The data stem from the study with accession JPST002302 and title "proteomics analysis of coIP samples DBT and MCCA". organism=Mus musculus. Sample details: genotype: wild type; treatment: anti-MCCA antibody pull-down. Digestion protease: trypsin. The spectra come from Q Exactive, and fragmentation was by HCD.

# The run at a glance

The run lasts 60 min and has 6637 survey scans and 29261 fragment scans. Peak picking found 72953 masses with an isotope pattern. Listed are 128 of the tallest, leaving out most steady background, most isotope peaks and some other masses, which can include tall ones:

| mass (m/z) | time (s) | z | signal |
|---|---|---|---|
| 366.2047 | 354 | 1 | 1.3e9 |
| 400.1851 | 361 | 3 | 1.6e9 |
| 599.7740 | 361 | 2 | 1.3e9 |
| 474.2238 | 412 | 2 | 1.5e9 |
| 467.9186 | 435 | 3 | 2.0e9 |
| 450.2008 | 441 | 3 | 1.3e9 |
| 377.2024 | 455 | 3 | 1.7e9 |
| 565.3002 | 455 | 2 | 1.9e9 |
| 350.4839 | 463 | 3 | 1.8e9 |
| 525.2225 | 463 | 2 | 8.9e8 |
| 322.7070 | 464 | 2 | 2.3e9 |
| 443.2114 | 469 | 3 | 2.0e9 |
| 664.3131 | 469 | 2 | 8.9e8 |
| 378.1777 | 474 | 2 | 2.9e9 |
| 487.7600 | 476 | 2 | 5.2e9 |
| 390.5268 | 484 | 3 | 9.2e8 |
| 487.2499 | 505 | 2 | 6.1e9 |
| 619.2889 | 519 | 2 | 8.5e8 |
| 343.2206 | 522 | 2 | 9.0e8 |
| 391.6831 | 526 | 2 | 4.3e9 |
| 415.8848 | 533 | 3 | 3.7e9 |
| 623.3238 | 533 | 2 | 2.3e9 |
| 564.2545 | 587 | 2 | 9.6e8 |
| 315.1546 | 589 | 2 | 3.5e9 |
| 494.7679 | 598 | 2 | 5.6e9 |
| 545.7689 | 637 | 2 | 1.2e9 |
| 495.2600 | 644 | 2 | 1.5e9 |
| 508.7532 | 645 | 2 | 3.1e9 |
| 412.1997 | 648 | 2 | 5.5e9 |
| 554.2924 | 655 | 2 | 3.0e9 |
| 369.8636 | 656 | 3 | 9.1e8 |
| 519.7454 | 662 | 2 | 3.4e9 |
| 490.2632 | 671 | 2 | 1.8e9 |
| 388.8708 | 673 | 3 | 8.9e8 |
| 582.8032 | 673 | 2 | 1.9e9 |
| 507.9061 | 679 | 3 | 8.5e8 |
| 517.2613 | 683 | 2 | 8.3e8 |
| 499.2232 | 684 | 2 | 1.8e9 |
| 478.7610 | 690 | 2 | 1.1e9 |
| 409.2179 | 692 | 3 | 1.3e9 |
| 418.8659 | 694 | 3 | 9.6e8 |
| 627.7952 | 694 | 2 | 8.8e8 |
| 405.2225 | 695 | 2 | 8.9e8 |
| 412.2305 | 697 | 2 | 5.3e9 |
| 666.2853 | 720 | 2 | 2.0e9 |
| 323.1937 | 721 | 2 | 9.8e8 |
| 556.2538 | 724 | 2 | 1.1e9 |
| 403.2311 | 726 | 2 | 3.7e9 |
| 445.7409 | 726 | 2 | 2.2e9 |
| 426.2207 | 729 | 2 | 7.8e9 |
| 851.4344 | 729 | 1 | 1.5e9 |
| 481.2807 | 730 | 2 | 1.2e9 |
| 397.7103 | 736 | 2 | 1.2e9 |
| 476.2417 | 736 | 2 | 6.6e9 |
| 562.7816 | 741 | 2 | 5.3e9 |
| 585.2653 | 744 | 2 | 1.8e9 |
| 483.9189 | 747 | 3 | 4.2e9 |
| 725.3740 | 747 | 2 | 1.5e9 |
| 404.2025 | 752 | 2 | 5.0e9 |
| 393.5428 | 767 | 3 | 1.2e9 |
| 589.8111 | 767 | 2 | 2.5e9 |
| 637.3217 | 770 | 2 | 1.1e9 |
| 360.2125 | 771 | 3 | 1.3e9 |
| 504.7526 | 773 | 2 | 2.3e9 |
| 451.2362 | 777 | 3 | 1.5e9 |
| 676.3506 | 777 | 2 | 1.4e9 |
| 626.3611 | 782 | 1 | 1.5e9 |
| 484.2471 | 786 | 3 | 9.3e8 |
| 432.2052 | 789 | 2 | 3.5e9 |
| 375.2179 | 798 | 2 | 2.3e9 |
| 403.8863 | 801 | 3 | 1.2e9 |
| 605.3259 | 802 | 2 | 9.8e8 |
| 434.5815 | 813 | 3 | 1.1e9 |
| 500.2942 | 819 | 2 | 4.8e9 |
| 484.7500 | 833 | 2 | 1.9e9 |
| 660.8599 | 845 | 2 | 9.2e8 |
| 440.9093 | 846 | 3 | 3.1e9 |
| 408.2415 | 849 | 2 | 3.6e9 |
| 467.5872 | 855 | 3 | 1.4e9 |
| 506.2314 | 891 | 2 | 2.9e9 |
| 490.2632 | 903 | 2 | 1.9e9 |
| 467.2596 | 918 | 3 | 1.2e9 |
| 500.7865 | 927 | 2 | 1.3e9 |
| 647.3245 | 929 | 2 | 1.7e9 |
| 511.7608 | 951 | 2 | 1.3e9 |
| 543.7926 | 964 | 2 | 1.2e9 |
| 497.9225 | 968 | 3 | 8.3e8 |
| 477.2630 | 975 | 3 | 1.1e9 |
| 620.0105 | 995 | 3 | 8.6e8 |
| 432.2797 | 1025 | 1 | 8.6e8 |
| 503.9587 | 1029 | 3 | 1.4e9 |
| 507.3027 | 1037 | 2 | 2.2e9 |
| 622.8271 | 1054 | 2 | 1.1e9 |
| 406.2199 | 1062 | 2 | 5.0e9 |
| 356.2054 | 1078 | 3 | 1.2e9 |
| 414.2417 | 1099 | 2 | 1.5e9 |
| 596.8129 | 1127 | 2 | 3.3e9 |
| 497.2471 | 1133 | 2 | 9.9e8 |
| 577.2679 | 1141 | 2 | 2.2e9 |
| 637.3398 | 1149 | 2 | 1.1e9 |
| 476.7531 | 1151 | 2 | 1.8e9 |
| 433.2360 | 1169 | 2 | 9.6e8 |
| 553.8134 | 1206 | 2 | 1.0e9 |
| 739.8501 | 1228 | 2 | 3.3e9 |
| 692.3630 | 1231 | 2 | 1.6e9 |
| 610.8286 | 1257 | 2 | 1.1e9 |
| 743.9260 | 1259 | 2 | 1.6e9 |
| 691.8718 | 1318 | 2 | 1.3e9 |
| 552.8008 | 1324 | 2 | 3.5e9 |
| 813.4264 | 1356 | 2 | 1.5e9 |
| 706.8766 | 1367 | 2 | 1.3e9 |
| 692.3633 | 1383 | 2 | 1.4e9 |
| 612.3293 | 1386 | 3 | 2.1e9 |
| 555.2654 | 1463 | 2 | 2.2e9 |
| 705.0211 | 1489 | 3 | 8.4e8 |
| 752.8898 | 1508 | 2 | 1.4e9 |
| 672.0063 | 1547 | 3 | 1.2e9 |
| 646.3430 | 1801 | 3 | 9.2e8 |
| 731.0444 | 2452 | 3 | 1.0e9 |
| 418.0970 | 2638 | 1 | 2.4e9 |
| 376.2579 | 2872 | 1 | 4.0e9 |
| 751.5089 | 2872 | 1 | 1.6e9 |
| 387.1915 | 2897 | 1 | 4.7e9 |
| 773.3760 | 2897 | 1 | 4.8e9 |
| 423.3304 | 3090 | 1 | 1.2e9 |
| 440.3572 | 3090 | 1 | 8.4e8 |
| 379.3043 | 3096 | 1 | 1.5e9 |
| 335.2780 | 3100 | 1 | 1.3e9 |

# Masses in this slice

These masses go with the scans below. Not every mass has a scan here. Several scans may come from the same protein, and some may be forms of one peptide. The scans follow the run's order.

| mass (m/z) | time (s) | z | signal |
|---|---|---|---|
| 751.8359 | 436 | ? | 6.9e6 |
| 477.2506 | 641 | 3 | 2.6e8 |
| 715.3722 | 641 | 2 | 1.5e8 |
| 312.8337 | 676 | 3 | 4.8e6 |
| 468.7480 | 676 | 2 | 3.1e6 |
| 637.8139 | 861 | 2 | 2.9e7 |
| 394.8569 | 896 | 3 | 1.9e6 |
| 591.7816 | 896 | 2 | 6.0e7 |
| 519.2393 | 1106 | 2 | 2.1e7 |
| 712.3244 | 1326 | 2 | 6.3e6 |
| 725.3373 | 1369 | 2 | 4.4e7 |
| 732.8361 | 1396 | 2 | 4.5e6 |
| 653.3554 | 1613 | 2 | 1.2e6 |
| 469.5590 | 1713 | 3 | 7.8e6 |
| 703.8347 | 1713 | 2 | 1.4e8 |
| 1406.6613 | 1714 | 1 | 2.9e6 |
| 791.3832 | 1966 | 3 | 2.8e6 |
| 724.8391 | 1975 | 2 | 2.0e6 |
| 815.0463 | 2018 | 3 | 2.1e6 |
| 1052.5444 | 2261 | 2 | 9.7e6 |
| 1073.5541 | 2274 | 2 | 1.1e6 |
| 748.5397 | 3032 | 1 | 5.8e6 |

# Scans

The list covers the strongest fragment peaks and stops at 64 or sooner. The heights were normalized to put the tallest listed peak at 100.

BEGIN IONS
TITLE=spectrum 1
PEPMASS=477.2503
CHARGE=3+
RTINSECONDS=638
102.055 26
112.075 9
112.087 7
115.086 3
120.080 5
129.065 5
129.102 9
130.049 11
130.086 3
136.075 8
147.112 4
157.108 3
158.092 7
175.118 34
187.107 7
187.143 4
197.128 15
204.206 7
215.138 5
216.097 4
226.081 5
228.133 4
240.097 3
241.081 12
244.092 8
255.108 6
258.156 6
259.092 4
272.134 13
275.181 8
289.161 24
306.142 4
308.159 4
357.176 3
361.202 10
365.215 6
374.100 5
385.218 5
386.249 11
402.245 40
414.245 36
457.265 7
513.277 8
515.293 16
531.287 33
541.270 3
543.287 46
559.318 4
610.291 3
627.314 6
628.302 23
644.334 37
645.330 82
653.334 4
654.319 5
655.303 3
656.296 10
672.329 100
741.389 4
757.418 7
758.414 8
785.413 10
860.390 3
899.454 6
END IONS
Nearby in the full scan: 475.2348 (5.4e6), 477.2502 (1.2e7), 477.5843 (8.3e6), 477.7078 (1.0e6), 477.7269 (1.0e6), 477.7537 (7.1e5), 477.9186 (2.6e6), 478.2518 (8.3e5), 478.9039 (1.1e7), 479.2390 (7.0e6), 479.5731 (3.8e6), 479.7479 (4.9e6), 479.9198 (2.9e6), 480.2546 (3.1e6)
Top hit: RTREEINELNR
Estimated confidence: fairly confident, 90%
Protein: Keratin, type II cuticular Hb1 (Krt81, Q9ERE2) (or a close relative), a common contaminant
Fragment ions: 102.055 E immonium, 112.087 R-NH3 immonium, 157.108 y1-H2O, 158.092 y1-NH3, 175.118 y1, 258.156 b2, 272.134 y2-NH3, 289.161 y2, 357.176 int. EIN, 385.218 y3-NH3, 402.245 y3, 513.277 y4-H2O, 531.287 y4, 627.314 y5-H2O, 628.302 y5-NH3, 645.330 y5, 741.389 y6-NH3, 758.414 y6

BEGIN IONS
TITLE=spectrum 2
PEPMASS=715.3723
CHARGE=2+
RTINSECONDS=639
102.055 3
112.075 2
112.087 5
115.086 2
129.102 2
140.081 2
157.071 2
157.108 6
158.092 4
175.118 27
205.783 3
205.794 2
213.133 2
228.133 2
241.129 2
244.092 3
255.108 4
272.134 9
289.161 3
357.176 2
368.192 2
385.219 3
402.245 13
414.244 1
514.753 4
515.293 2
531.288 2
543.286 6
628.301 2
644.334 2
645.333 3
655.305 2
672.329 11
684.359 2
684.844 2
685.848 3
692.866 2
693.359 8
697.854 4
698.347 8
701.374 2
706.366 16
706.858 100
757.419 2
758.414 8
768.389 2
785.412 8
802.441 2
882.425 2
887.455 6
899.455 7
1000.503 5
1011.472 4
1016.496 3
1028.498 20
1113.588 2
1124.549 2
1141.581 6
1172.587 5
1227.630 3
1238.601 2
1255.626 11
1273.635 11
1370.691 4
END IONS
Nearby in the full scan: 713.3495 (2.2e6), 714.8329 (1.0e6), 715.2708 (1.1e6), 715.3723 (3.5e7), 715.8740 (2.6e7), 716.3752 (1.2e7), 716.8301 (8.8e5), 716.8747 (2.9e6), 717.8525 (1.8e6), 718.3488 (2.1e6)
The same neutral mass as scan 1, at another charge and at about the same time. The peaks in common include scan 1's y1, y2, y3, y4, y5 and y6.
Top hit: RTREEINELNR
Estimated confidence: fairly confident, 90%
Protein: Keratin, type II cuticular Hb1 (Krt81, Q9ERE2) (or a close relative), a common contaminant
Fragment ions: 102.055 E immonium, 112.087 R-NH3 immonium, 157.108 y1-H2O, 158.092 y1-NH3, 175.118 y1, 228.133 int. IN, 241.129 b2-NH3, 244.092 int. NE, 272.134 y2-NH3, 289.161 y2, 357.176 int. EIN, 385.219 y3-NH3, 402.245 y3, 514.753 b8^2, 531.288 y4, 543.286 b4, 628.301 y5-NH3, 645.333 y5, 655.305 b5-NH3, 672.329 b5, 706.366 prec-H2O^2, 706.858 prec-NH3^2, 758.414 y6, 768.389 b6-NH3, 785.412 b6, 882.425 b7-NH3, 887.455 y7, 899.455 b7, 1000.503 a8, 1011.472 b8-NH3, 1016.496 y8, 1028.498 b8, 1113.588 a9, 1124.549 b9-NH3, 1141.581 b9, 1172.587 y9, 1227.630 a10, 1238.601 b10-NH3, 1255.626 b10, 1273.635 y10

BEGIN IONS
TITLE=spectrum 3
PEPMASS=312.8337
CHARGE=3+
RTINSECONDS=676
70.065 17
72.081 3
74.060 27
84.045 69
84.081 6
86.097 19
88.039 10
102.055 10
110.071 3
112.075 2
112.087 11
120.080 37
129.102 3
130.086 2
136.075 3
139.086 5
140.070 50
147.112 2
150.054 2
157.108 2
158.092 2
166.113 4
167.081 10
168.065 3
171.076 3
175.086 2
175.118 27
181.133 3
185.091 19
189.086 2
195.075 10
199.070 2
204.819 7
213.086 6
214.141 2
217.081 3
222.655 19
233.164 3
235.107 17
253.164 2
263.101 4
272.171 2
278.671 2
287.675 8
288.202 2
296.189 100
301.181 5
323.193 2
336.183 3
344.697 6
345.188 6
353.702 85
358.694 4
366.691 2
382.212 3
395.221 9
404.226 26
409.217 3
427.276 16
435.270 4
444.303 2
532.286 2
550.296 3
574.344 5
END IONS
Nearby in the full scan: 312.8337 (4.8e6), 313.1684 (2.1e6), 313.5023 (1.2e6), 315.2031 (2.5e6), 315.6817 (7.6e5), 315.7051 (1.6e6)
Top hit: ETDFLRR
Estimated confidence: confident, 99%
Protein: Keratin, type II cuticular Hb1 (Krt81, Q9ERE2) (or a close relative), a common contaminant
Fragment ions: 74.060 T immonium, 84.045 E-H2O immonium, 86.097 L/I immonium, 88.039 D immonium, 102.055 a1, 112.087 R-NH3 immonium, 120.080 F immonium, 157.108 y1-H2O, 158.092 y1-NH3, 166.113 y2^2, 175.118 y1, 189.086 int. TD-CO, 199.070 int. TD-H2O, 213.086 b2-H2O, 214.141 y3-NH3^2, 217.081 int. TD, 222.655 y3^2, 235.107 int. DF-CO, 263.101 int. DF, 287.675 y4-NH3^2, 296.189 y4^2, 344.697 y5-H2O^2, 345.188 y5-NH3^2, 353.702 y5^2, 395.221 y6-H2O^2, 404.226 y6^2, 427.276 y3-NH3, 444.303 y3, 532.286 int. DFLR, 574.344 y4-NH3

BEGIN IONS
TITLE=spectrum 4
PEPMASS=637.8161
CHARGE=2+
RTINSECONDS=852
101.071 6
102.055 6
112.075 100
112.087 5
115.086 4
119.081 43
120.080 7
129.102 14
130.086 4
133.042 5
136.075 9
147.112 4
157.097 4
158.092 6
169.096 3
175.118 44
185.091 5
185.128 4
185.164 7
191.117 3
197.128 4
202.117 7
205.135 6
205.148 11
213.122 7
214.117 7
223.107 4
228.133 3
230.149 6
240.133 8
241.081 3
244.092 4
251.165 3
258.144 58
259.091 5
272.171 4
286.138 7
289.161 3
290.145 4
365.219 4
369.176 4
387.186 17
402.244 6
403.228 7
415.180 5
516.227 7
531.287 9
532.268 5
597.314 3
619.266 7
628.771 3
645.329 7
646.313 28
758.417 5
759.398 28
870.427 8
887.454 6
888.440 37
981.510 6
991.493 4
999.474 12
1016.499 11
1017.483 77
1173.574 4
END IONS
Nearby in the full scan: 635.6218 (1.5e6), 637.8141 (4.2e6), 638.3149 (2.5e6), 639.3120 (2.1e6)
Top hit: TREEINELN[Deamidated]R
Estimated confidence: leaning, 75%
Other possibilities: TREEIN[Deamidated]ELNR (doubtful, 20%)
Protein: Keratin, type II cuticular Hb1 (Krt81, Q9ERE2) (or a close relative), a common contaminant
Fragment ions for the first candidate: 102.055 E immonium, 112.087 R-NH3 immonium, 158.092 y1-NH3, 175.118 y1, 290.145 y2, 403.228 y3, 532.268 y4, 646.313 y5, 759.398 y6, 870.427 y7-H2O, 888.440 y7, 999.474 y8-H2O, 1017.483 y8, 1173.574 y9

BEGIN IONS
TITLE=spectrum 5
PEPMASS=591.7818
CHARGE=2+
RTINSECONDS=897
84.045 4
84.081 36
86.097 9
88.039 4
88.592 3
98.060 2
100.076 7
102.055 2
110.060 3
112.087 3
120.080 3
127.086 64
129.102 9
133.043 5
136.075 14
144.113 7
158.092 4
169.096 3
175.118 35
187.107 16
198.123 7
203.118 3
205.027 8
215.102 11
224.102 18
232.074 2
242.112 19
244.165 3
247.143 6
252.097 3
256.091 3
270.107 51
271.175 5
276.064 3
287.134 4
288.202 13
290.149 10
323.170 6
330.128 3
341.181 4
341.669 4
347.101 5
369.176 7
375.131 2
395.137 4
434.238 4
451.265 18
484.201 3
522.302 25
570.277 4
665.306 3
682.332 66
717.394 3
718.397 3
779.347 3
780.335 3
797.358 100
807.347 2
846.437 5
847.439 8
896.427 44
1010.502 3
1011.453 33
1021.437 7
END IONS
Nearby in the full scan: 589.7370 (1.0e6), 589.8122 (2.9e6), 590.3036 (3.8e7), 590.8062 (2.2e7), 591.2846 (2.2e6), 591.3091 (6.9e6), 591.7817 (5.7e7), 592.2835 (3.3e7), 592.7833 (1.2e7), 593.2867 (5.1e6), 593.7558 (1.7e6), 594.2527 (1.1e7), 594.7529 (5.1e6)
Top hit: [Carbamyl]-KDVDC[Carbamidomethyl]AYLR
Estimated confidence: fairly confident, 90%
Protein: Keratin, type II cuticular Hb1 (Krt81, Q9ERE2) (or a close relative), a common contaminant
Fragment ions: 84.081 K-NH3 immonium, 86.097 L/I immonium, 88.039 D immonium, 112.087 R-NH3 immonium, 133.043 C(cam) immonium, 136.075 Y immonium, 144.113 a1, 158.092 y1-NH3, 175.118 y1, 187.107 int. DV-CO, 215.102 int. DV, 232.074 int. C[Carbamidomethyl]A, 242.112 b4-H2O^2, 270.107 b2-NH3, 271.175 y2-NH3, 276.064 int. DC[Carbamidomethyl], 287.134 b2, 288.202 y2, 330.128 int. DVD, 341.669 y5^2, 347.101 int. DC[Carbamidomethyl]A, 369.176 b3-NH3, 375.131 int. VDC[Carbamidomethyl], 395.137 int. C[Carbamidomethyl]AY, 434.238 y3-NH3, 451.265 y3, 484.201 b4-NH3, 522.302 y4, 665.306 y5-NH3, 682.332 y5, 779.347 y6-H2O, 780.335 y6-NH3, 797.358 y6, 896.427 y7, 1011.453 y8

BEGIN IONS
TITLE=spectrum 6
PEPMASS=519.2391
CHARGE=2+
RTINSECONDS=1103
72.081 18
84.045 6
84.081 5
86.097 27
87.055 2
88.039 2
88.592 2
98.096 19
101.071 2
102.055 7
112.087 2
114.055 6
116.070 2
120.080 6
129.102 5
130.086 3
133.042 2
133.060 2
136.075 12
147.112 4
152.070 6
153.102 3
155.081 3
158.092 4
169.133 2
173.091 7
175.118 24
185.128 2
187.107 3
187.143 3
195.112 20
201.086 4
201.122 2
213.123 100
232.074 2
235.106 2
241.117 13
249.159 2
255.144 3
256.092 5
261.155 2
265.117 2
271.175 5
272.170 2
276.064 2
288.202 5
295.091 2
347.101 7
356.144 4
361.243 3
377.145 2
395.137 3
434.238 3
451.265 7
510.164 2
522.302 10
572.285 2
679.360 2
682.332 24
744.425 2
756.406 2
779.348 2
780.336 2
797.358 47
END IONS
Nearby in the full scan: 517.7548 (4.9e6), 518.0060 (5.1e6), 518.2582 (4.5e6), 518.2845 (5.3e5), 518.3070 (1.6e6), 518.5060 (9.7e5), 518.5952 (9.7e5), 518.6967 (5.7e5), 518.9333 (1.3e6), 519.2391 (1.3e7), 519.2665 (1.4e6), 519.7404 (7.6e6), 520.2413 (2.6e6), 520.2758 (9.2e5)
Compared with scan 5, this peptide measures about 145.09 Da lighter. The peaks in common include scan 5's y1, y2, y3, y4, y5 and y6.
Top hit: [Delta:H(2)C(2)]-DVDC[Carbamidomethyl]AYLR
Estimated confidence: leaning, 80%
Protein: Keratin, type II cuticular Hb1 (Krt81, Q9ERE2) (or a close relative), a common contaminant, if the peptide is right
Fragment ions: 72.081 V immonium, 86.097 L/I immonium, 88.039 D immonium, 112.087 R-NH3 immonium, 114.055 a1, 133.042 C(cam) immonium, 136.075 Y immonium, 158.092 y1-NH3, 175.118 y1, 213.123 a2, 232.074 int. C[Carbamidomethyl]A, 235.106 int. AY, 241.117 b2, 271.175 y2-NH3, 276.064 int. DC[Carbamidomethyl], 288.202 y2, 347.101 int. DC[Carbamidomethyl]A, 356.144 b3, 395.137 int. C[Carbamidomethyl]AY, 434.238 y3-NH3, 451.265 y3, 510.164 int. DC[Carbamidomethyl]AY, 522.302 y4, 682.332 y5, 779.348 y6-H2O, 780.336 y6-NH3, 797.358 y6

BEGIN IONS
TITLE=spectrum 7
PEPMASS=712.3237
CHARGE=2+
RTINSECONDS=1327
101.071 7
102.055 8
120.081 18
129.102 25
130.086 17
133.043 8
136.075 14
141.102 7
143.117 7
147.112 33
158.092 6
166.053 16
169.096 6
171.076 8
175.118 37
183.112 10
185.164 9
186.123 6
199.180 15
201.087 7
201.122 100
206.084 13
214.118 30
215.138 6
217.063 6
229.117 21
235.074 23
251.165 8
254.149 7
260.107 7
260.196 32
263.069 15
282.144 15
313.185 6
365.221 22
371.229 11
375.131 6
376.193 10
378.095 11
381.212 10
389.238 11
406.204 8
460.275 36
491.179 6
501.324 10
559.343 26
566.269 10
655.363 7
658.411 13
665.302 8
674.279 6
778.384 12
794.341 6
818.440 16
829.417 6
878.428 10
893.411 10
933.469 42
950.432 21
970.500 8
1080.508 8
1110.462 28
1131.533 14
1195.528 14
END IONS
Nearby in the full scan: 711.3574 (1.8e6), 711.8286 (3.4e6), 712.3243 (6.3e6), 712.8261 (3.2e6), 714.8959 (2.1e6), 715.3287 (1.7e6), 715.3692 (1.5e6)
Top hit: DLN[Deamidated]M[Oxidation]DC[Carbamidomethyl]VVAEIK
Estimated confidence: confident, 99%
Protein: Keratin, type II cuticular Hb1 (Krt81, Q9ERE2) (or a close relative), a common contaminant
Fragment ions: 102.055 E immonium, 129.102 y1-H2O, 130.086 y1-NH3, 133.043 C(cam) immonium, 147.112 y1, 201.087 int. AE, 201.122 a2, 229.117 b2, 235.074 int. N[Deamidated]M[Oxidation]-CO, 260.107 int. C[Carbamidomethyl]V, 260.196 y2, 263.069 int. N[Deamidated]M[Oxidation], 371.229 y3-H2O, 375.131 int. DC[Carbamidomethyl]V, 378.095 int. N[Deamidated]M[Oxidation]D, 389.238 y3, 460.275 y4, 491.179 b4, 559.343 y5, 658.411 y6, 818.440 y7, 933.469 y8, 1080.508 y9, 1131.533 y10-CH4SO, 1195.528 y10

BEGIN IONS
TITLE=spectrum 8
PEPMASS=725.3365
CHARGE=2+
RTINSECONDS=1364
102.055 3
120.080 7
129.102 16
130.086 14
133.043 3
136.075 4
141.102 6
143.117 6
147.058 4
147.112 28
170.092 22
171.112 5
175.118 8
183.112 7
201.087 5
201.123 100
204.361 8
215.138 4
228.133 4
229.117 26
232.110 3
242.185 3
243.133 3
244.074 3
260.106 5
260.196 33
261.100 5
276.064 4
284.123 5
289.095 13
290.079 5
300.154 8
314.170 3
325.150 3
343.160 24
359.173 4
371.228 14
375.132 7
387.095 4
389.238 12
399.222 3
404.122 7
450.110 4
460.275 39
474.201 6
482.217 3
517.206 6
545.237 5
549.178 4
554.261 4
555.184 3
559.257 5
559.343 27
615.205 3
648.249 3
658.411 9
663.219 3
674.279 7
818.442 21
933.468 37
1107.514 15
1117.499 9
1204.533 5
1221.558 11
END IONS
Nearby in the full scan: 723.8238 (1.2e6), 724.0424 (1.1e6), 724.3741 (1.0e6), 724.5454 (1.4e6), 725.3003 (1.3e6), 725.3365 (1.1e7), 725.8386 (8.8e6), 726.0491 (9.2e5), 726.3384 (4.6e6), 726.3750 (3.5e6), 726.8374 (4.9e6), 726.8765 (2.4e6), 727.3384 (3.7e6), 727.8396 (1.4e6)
Top hit: unassigned

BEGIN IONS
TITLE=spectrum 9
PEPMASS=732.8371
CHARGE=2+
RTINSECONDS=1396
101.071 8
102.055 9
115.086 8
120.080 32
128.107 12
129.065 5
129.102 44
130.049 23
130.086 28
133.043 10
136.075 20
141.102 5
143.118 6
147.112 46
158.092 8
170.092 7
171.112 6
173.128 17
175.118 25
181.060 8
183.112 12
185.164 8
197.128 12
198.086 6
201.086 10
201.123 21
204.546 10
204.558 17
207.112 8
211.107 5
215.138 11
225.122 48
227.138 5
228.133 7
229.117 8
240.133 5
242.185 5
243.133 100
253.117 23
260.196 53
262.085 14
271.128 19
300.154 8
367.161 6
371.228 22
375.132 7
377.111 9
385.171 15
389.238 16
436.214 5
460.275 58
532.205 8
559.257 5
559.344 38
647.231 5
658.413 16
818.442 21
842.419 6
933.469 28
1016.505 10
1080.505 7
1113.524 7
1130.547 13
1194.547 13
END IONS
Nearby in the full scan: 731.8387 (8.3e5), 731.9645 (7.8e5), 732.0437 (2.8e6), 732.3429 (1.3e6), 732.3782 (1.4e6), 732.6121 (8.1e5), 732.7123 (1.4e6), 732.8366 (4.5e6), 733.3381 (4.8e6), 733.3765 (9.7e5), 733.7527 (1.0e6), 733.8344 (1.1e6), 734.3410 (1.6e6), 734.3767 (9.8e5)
Against scan 7, the neutral mass is about 41.03 Da heavier. The peaks in common include that scan's y2, y3, y4, y5, y6, y7, y8 and y9. Shifted by that mass: scan 7's b4 to 532.205.
Top hit: [Acetyl]-DLNM[Oxidation]DC[Carbamidomethyl]VVAEIK
Estimated confidence: leaning, 80%
Protein: Keratin, type II cuticular Hb1 (Krt81, Q9ERE2) (or a close relative), a common contaminant, if the peptide is right
Fragment ions: 102.055 E immonium, 129.102 y1-H2O, 130.049 a1, 130.086 y1-NH3, 133.043 C(cam) immonium, 143.118 int. VA-CO, 147.112 y1, 171.112 int. VA, 201.086 int. AE, 228.133 int. LN, 242.185 y2-H2O, 243.133 a2, 253.117 b2-H2O, 260.196 y2, 262.085 int. NM[Oxidation], 271.128 b2, 300.154 int. VAE, 367.161 b3-H2O, 371.228 y3-H2O, 375.132 int. DC[Carbamidomethyl]V, 377.111 int. NM[Oxidation]D, 385.171 b3, 389.238 y3, 460.275 y4, 532.205 b4, 559.344 y5, 647.231 b5, 658.413 y6, 818.442 y7, 933.469 y8, 1016.505 y9-CH4SO, 1080.505 y9, 1130.547 y10-CH4SO, 1194.547 y10

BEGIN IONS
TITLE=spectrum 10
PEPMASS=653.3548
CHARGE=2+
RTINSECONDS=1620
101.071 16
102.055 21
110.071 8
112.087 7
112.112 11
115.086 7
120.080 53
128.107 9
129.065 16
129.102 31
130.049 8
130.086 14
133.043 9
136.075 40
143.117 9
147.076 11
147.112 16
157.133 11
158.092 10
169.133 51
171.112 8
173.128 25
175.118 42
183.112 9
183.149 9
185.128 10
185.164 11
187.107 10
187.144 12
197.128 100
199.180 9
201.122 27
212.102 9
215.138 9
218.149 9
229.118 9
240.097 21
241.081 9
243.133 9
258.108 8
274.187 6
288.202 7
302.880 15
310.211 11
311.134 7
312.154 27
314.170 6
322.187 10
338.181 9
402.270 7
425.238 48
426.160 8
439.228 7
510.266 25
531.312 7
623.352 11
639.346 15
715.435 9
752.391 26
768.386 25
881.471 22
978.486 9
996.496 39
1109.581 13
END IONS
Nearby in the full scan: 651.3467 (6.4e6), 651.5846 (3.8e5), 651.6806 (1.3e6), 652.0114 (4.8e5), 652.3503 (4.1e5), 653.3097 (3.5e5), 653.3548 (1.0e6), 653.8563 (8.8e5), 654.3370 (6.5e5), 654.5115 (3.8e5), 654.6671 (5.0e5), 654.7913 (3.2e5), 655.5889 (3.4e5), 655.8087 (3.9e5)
Top hit: [Delta:H(2)C(2)]-LGLDVEITTYR
Estimated confidence: fairly confident, 85%
Protein: Keratin, type II cuticular Hb1 (Krt81, Q9ERE2) (or a close relative), a common contaminant
Fragment ions: 102.055 E immonium, 112.087 R-NH3 immonium, 112.112 a1, 136.075 Y immonium, 158.092 y1-NH3, 169.133 a2, 175.118 y1, 197.128 b2, 310.211 b3, 338.181 y2, 425.238 b4, 439.228 y3, 881.471 y7, 978.486 y8-H2O, 996.496 y8, 1109.581 y9

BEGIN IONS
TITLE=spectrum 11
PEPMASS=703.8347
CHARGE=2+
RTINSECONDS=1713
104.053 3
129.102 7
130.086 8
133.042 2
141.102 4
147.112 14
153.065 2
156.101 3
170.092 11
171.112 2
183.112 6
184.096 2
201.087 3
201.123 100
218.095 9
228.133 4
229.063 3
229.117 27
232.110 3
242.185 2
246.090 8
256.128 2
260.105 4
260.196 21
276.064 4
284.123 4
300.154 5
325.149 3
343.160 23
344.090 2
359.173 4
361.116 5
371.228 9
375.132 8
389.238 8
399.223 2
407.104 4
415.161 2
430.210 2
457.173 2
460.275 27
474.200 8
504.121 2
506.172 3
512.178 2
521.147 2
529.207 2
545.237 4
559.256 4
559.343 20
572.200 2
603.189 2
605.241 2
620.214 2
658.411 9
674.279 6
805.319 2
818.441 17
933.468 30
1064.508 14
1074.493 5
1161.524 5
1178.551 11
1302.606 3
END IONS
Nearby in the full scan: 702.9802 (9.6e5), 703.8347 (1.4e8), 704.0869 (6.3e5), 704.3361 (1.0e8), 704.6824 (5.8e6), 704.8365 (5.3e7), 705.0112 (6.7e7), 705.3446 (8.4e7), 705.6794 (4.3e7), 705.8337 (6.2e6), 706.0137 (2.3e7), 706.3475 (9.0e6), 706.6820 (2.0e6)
Relative to scan 7, this peptide measures about 16.98 Da lighter. Shared peaks include that scan's y1, y2, y3, y4, y5, y6, y7 and y8. Moved by the same mass: scan 7's b4 to 474.200, y10 to 1178.551.
Top hit: DLNMDC[Carbamidomethyl]VVAEIK
Estimated confidence: confident, 99%
Protein: Keratin, type II cuticular Hb1 (Krt81, Q9ERE2) (or a close relative), a common contaminant
Fragment ions: 104.053 M immonium, 129.102 y1-H2O, 130.086 y1-NH3, 133.042 C(cam) immonium, 147.112 y1, 171.112 int. VA, 201.087 int. AE, 201.123 a2, 218.095 int. NM-CO, 228.133 int. LN, 229.117 b2, 232.110 int. C[Carbamidomethyl]V-CO, 242.185 y2-H2O, 246.090 int. NM, 260.105 int. C[Carbamidomethyl]V, 260.196 y2, 276.064 int. DC[Carbamidomethyl], 300.154 int. VAE, 325.149 b3-H2O, 343.160 b3, 359.173 int. LNM, 361.116 int. NMD, 371.228 y3-H2O, 375.132 int. DC[Carbamidomethyl]V, 389.238 y3, 399.223 int. VVAE, 407.104 int. MDC[Carbamidomethyl], 430.210 int. C[Carbamidomethyl]VVA, 457.173 b4-NH3, 460.275 y4, 474.200 b4, 506.172 int. MDC[Carbamidomethyl]V, 521.147 int. NMDC[Carbamidomethyl], 559.343 y5, 572.200 b5-NH3, 658.411 y6, 818.441 y7, 933.468 y8, 1064.508 y9, 1161.524 y10-NH3, 1178.551 y10

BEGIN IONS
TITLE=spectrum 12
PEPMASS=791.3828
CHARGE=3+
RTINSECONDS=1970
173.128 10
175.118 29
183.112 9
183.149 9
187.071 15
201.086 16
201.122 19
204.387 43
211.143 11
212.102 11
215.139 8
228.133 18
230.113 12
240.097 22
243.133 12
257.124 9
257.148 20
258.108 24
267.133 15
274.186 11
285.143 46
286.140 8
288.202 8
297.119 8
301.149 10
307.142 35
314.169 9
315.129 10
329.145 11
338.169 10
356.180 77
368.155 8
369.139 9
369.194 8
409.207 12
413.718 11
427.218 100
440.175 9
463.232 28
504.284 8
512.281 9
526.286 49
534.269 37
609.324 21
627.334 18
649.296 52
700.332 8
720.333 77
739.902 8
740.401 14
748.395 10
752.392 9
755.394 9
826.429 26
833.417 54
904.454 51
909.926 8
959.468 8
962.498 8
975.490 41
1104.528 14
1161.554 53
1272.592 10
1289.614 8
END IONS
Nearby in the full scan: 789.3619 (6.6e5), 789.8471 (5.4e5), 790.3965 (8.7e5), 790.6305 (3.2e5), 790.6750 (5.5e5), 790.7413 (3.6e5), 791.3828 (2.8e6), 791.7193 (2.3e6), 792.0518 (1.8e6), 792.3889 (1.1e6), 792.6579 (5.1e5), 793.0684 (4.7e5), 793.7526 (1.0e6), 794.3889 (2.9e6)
Top hit: no reliable match

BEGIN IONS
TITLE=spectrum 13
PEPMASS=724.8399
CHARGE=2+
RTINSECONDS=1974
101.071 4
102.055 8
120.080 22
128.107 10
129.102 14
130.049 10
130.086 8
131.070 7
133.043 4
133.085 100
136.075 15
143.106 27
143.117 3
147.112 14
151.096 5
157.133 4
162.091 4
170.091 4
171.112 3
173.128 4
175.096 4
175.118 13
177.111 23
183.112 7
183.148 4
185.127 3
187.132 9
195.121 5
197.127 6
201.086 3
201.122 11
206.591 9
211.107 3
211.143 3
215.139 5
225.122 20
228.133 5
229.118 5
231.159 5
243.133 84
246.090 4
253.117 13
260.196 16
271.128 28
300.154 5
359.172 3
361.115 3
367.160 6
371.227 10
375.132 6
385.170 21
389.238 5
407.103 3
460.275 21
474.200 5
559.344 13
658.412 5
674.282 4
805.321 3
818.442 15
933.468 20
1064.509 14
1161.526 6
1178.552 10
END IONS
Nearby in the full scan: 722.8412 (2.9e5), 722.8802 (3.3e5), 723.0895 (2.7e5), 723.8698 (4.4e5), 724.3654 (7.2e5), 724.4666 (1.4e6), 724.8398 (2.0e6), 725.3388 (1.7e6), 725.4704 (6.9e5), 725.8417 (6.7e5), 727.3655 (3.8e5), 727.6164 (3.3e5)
Compared with scan 11, this peptide measures about 42.01 Da heavier. The peaks in common include that scan's y3, y4, y5, y6, y7, y8, y9 and y10. Moved by the same mass: that scan's b2 to 271.128, b3 to 385.170.
Top hit: [Acetyl]-DLNMDC[Carbamidomethyl]VVAEIK
Estimated confidence: leaning, 75%
Protein: Keratin, type II cuticular Hb1 (Krt81, Q9ERE2) (or a close relative), a common contaminant, if the peptide is right
Fragment ions: 102.055 E immonium, 129.102 y1-H2O, 130.049 a1, 130.086 y1-NH3, 133.043 C(cam) immonium, 143.117 int. VA-CO, 147.112 y1, 171.112 int. VA, 201.086 int. AE, 228.133 int. LN, 243.133 a2, 246.090 int. NM, 253.117 b2-H2O, 260.196 y2, 271.128 b2, 300.154 int. VAE, 359.172 int. LNM, 361.115 int. NMD, 367.160 b3-H2O, 371.227 y3-H2O, 375.132 int. DC[Carbamidomethyl]V, 385.170 b3, 389.238 y3, 407.103 int. MDC[Carbamidomethyl], 460.275 y4, 474.200 int. LNMD, 559.344 y5, 658.412 y6, 818.442 y7, 933.468 y8, 1064.509 y9, 1161.526 y10-NH3, 1178.552 y10

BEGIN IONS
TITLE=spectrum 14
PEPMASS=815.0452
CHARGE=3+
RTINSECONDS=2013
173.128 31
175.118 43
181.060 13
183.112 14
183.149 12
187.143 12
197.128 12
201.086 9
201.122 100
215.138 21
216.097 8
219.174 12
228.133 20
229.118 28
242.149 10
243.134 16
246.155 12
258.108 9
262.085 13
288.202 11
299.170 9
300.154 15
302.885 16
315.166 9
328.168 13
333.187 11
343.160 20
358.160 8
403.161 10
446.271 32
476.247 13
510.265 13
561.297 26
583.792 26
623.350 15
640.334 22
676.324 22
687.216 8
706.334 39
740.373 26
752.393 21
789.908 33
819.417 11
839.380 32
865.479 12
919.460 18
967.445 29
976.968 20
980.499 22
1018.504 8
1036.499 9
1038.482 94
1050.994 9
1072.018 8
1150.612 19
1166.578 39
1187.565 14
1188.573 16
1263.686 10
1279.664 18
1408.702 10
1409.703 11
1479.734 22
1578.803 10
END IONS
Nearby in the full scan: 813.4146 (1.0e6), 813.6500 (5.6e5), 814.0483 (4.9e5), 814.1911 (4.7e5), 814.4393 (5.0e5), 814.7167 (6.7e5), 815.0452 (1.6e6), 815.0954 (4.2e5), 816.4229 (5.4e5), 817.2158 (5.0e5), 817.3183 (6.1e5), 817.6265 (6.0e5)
Top hit: DLNM[Oxidation]DC[Carbamidomethyl]VVAEIKAQYDDIASR as its M+1 isotope
Estimated confidence: confident, 98%
Protein: Keratin, type II cuticular Hb1 (Krt81, Q9ERE2) (or a close relative), a common contaminant
Fragment ions: 175.118 y1, 201.086 int. AE, 201.122 a2, 215.138 int. EI-CO, 228.133 int. LN, 229.118 b2, 243.134 int. EI, 262.085 int. NM[Oxidation], 300.154 int. VAE, 315.166 a3, 333.187 y3, 343.160 b3, 446.271 y4, 561.297 y5, 583.792 y10^2, 640.334 y11^2, 676.324 y6, 740.373 y13^2, 789.908 y14^2, 839.380 y7, 919.460 y16^2, 967.445 y8, 976.968 y17^2, 1038.482 y9, 1166.578 y10, 1279.664 y11, 1408.702 y12, 1409.703 y12+i, 1479.734 y13, 1578.803 y14

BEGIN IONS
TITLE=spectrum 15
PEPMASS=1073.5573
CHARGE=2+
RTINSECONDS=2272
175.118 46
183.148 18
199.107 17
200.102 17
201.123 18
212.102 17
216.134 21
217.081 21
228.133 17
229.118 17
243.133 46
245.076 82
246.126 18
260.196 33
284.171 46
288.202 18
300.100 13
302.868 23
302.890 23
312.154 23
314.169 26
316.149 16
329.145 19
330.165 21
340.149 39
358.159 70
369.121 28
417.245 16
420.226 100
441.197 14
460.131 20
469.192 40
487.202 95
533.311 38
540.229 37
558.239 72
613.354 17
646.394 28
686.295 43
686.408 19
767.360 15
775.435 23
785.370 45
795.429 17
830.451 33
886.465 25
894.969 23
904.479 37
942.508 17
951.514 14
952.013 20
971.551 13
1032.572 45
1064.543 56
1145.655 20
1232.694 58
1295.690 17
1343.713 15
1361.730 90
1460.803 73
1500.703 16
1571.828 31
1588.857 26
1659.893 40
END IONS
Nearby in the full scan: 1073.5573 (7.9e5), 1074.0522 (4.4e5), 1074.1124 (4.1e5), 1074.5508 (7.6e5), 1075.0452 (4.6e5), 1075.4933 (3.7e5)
Top hit: [Acetyl]-SDLEAQVESLKEELLC[Carbamidomethyl]LK
Estimated confidence: tentative, 40%
Other possibilities: [Acetyl]-SDLEAQVESLKEELIC[Carbamidomethyl]LK (tentative, 40%)
Fragment ions for the first candidate: 200.102 int. AQ, 201.123 int. SL, 217.081 a2, 228.133 int. QV, 229.118 int. DL, 243.133 int. LE, 245.076 b2, 260.196 y2, 314.169 int. LEA, 316.149 int. VES, 329.145 int. EAQ, 330.165 a3, 340.149 b3-H2O, 358.159 b3, 420.226 y3, 469.192 b4-H2O, 487.202 b4, 533.311 y4, 540.229 b5-H2O, 558.239 b5, 646.394 y5, 686.295 b6, 767.360 b7-H2O, 775.435 y6, 785.370 b7, 830.451 y14^2, 886.465 y7-H2O, 894.969 y15^2, 904.479 y7, 942.508 y16-H2O^2, 951.514 y16^2, 952.013 y16^2+i, 1032.572 y8, 1064.543 prec-H2O^2, 1145.655 y9, 1232.694 y10, 1343.713 y11-H2O, 1361.730 y11, 1460.803 y12, 1500.703 b13, 1571.828 y13-NH3, 1588.857 y13, 1659.893 y14

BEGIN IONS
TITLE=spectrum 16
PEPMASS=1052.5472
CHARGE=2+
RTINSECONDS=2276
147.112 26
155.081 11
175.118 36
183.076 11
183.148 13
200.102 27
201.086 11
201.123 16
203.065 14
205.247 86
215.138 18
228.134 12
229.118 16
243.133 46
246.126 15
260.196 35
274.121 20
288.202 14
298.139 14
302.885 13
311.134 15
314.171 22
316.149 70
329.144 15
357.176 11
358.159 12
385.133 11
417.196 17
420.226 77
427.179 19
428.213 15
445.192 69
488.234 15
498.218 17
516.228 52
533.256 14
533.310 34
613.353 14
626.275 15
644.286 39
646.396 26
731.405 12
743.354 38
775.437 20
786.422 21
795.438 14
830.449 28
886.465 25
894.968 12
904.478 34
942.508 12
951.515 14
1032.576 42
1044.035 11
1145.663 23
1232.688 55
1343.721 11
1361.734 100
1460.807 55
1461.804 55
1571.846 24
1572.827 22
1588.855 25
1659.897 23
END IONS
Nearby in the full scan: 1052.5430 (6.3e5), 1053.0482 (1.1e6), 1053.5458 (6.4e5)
Top hit: SDLEAQVESLKEELLC[Carbamidomethyl]LK
Estimated confidence: tentative, 50%
Other possibilities: SDLEAQVESLKEELIC[Carbamidomethyl]LK (tentative, 50%)
Fragment ions for the first candidate: 147.112 y1, 183.076 int. EA-H2O, 200.102 int. AQ, 201.086 int. EA, 201.123 int. SL, 203.065 b2, 215.138 int. LE-CO, 228.134 int. QV, 229.118 int. DL, 243.133 int. LE, 246.126 int. LC[Carbamidomethyl]-CO, 260.196 y2, 274.121 int. LC[Carbamidomethyl], 298.139 b3-H2O, 311.134 int. EAQ-H2O, 314.171 int. LEA, 316.149 b3, 329.144 int. EAQ, 357.176 int. QVE, 358.159 int. DLE, 417.196 a4, 420.226 y3, 427.179 b4-H2O, 428.213 int. EAQV, 445.192 b4, 488.234 a5, 498.218 b5-H2O, 516.228 b5, 533.310 y4, 626.275 b6-H2O, 644.286 b6, 646.396 y5, 743.354 b7, 775.437 y6, 786.422 y13-NH3^2, 830.449 y14^2, 886.465 y7-H2O, 894.968 y15^2, 904.478 y7, 942.508 y16-H2O^2, 951.515 y16^2, 1032.576 y8, 1044.035 prec-NH3^2, 1145.663 y9, 1232.688 y10, 1343.721 y11-H2O, 1361.734 y11, 1460.807 y12, 1461.804 y12+i, 1588.855 y13, 1659.897 y14

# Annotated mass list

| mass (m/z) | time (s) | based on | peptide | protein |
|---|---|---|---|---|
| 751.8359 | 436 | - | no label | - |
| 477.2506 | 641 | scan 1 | RTREEINELNR | Krt81 (or a close relative), a contaminant |
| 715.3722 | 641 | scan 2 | RTREEINELNR | Krt81 (or a close relative), a contaminant |
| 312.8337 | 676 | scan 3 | ETDFLRR | Krt81 (or a close relative), a contaminant |
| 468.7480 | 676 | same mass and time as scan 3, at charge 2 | ETDFLRR | Krt81 (or a close relative), a contaminant |
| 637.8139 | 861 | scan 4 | TREEINELN[Deamidated]R (site uncertain) | Krt81 (or a close relative), a contaminant |
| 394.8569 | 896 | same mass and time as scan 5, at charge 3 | [Carbamyl]-KDVDC[Carbamidomethyl]AYLR | Krt81 (or a close relative), a contaminant |
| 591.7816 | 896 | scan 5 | [Carbamyl]-KDVDC[Carbamidomethyl]AYLR | Krt81 (or a close relative), a contaminant |
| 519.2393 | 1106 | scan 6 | [Delta:H(2)C(2)]-DVDC[Carbamidomethyl]AYLR (uncertain) | Krt81 (or a close relative), a contaminant, if the peptide is right |
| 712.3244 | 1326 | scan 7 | DLN[Deamidated]M[Oxidation]DC[Carbamidomethyl]VVAEIK | Krt81 (or a close relative), a contaminant |
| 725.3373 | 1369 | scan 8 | no label | - |
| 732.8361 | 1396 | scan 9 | [Acetyl]-DLNM[Oxidation]DC[Carbamidomethyl]VVAEIK (uncertain) | Krt81 (or a close relative), a contaminant, if the peptide is right |
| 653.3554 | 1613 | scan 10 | [Delta:H(2)C(2)]-LGLDVEITTYR | Krt81 (or a close relative), a contaminant |
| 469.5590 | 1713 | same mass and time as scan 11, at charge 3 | DLNMDC[Carbamidomethyl]VVAEIK | Krt81 (or a close relative), a contaminant |
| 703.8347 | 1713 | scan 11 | DLNMDC[Carbamidomethyl]VVAEIK | Krt81 (or a close relative), a contaminant |
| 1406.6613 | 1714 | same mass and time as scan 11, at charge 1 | DLNMDC[Carbamidomethyl]VVAEIK | Krt81 (or a close relative), a contaminant |
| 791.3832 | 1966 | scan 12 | no label | - |
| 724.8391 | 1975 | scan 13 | [Acetyl]-DLNMDC[Carbamidomethyl]VVAEIK (uncertain) | Krt81 (or a close relative), a contaminant, if the peptide is right |
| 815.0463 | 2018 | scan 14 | DLNM[Oxidation]DC[Carbamidomethyl]VVAEIKAQYDDIASR as its M+1 isotope | Krt81 (or a close relative), a contaminant |
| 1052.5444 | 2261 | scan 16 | SDLEAQVESLKEELLC[Carbamidomethyl]LK (I or L uncertain) | - |
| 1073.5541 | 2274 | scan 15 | [Acetyl]-SDLEAQVESLKEELLC[Carbamidomethyl]LK (I or L uncertain) | - |
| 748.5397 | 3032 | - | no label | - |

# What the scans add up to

- Scans 1, 2, 3, 4, 5, 7, 10, 11 and 14: 7 peptides of Keratin, type II cuticular Hb1 (Krt81, Q9ERE2), a common contaminant. These scans cover residues 213-221, 235-241, 268-288, 317-327 and 397-407 of its 481 residues. Each could also come from a close relative. Scans 6, 9 and 13 may belong here too.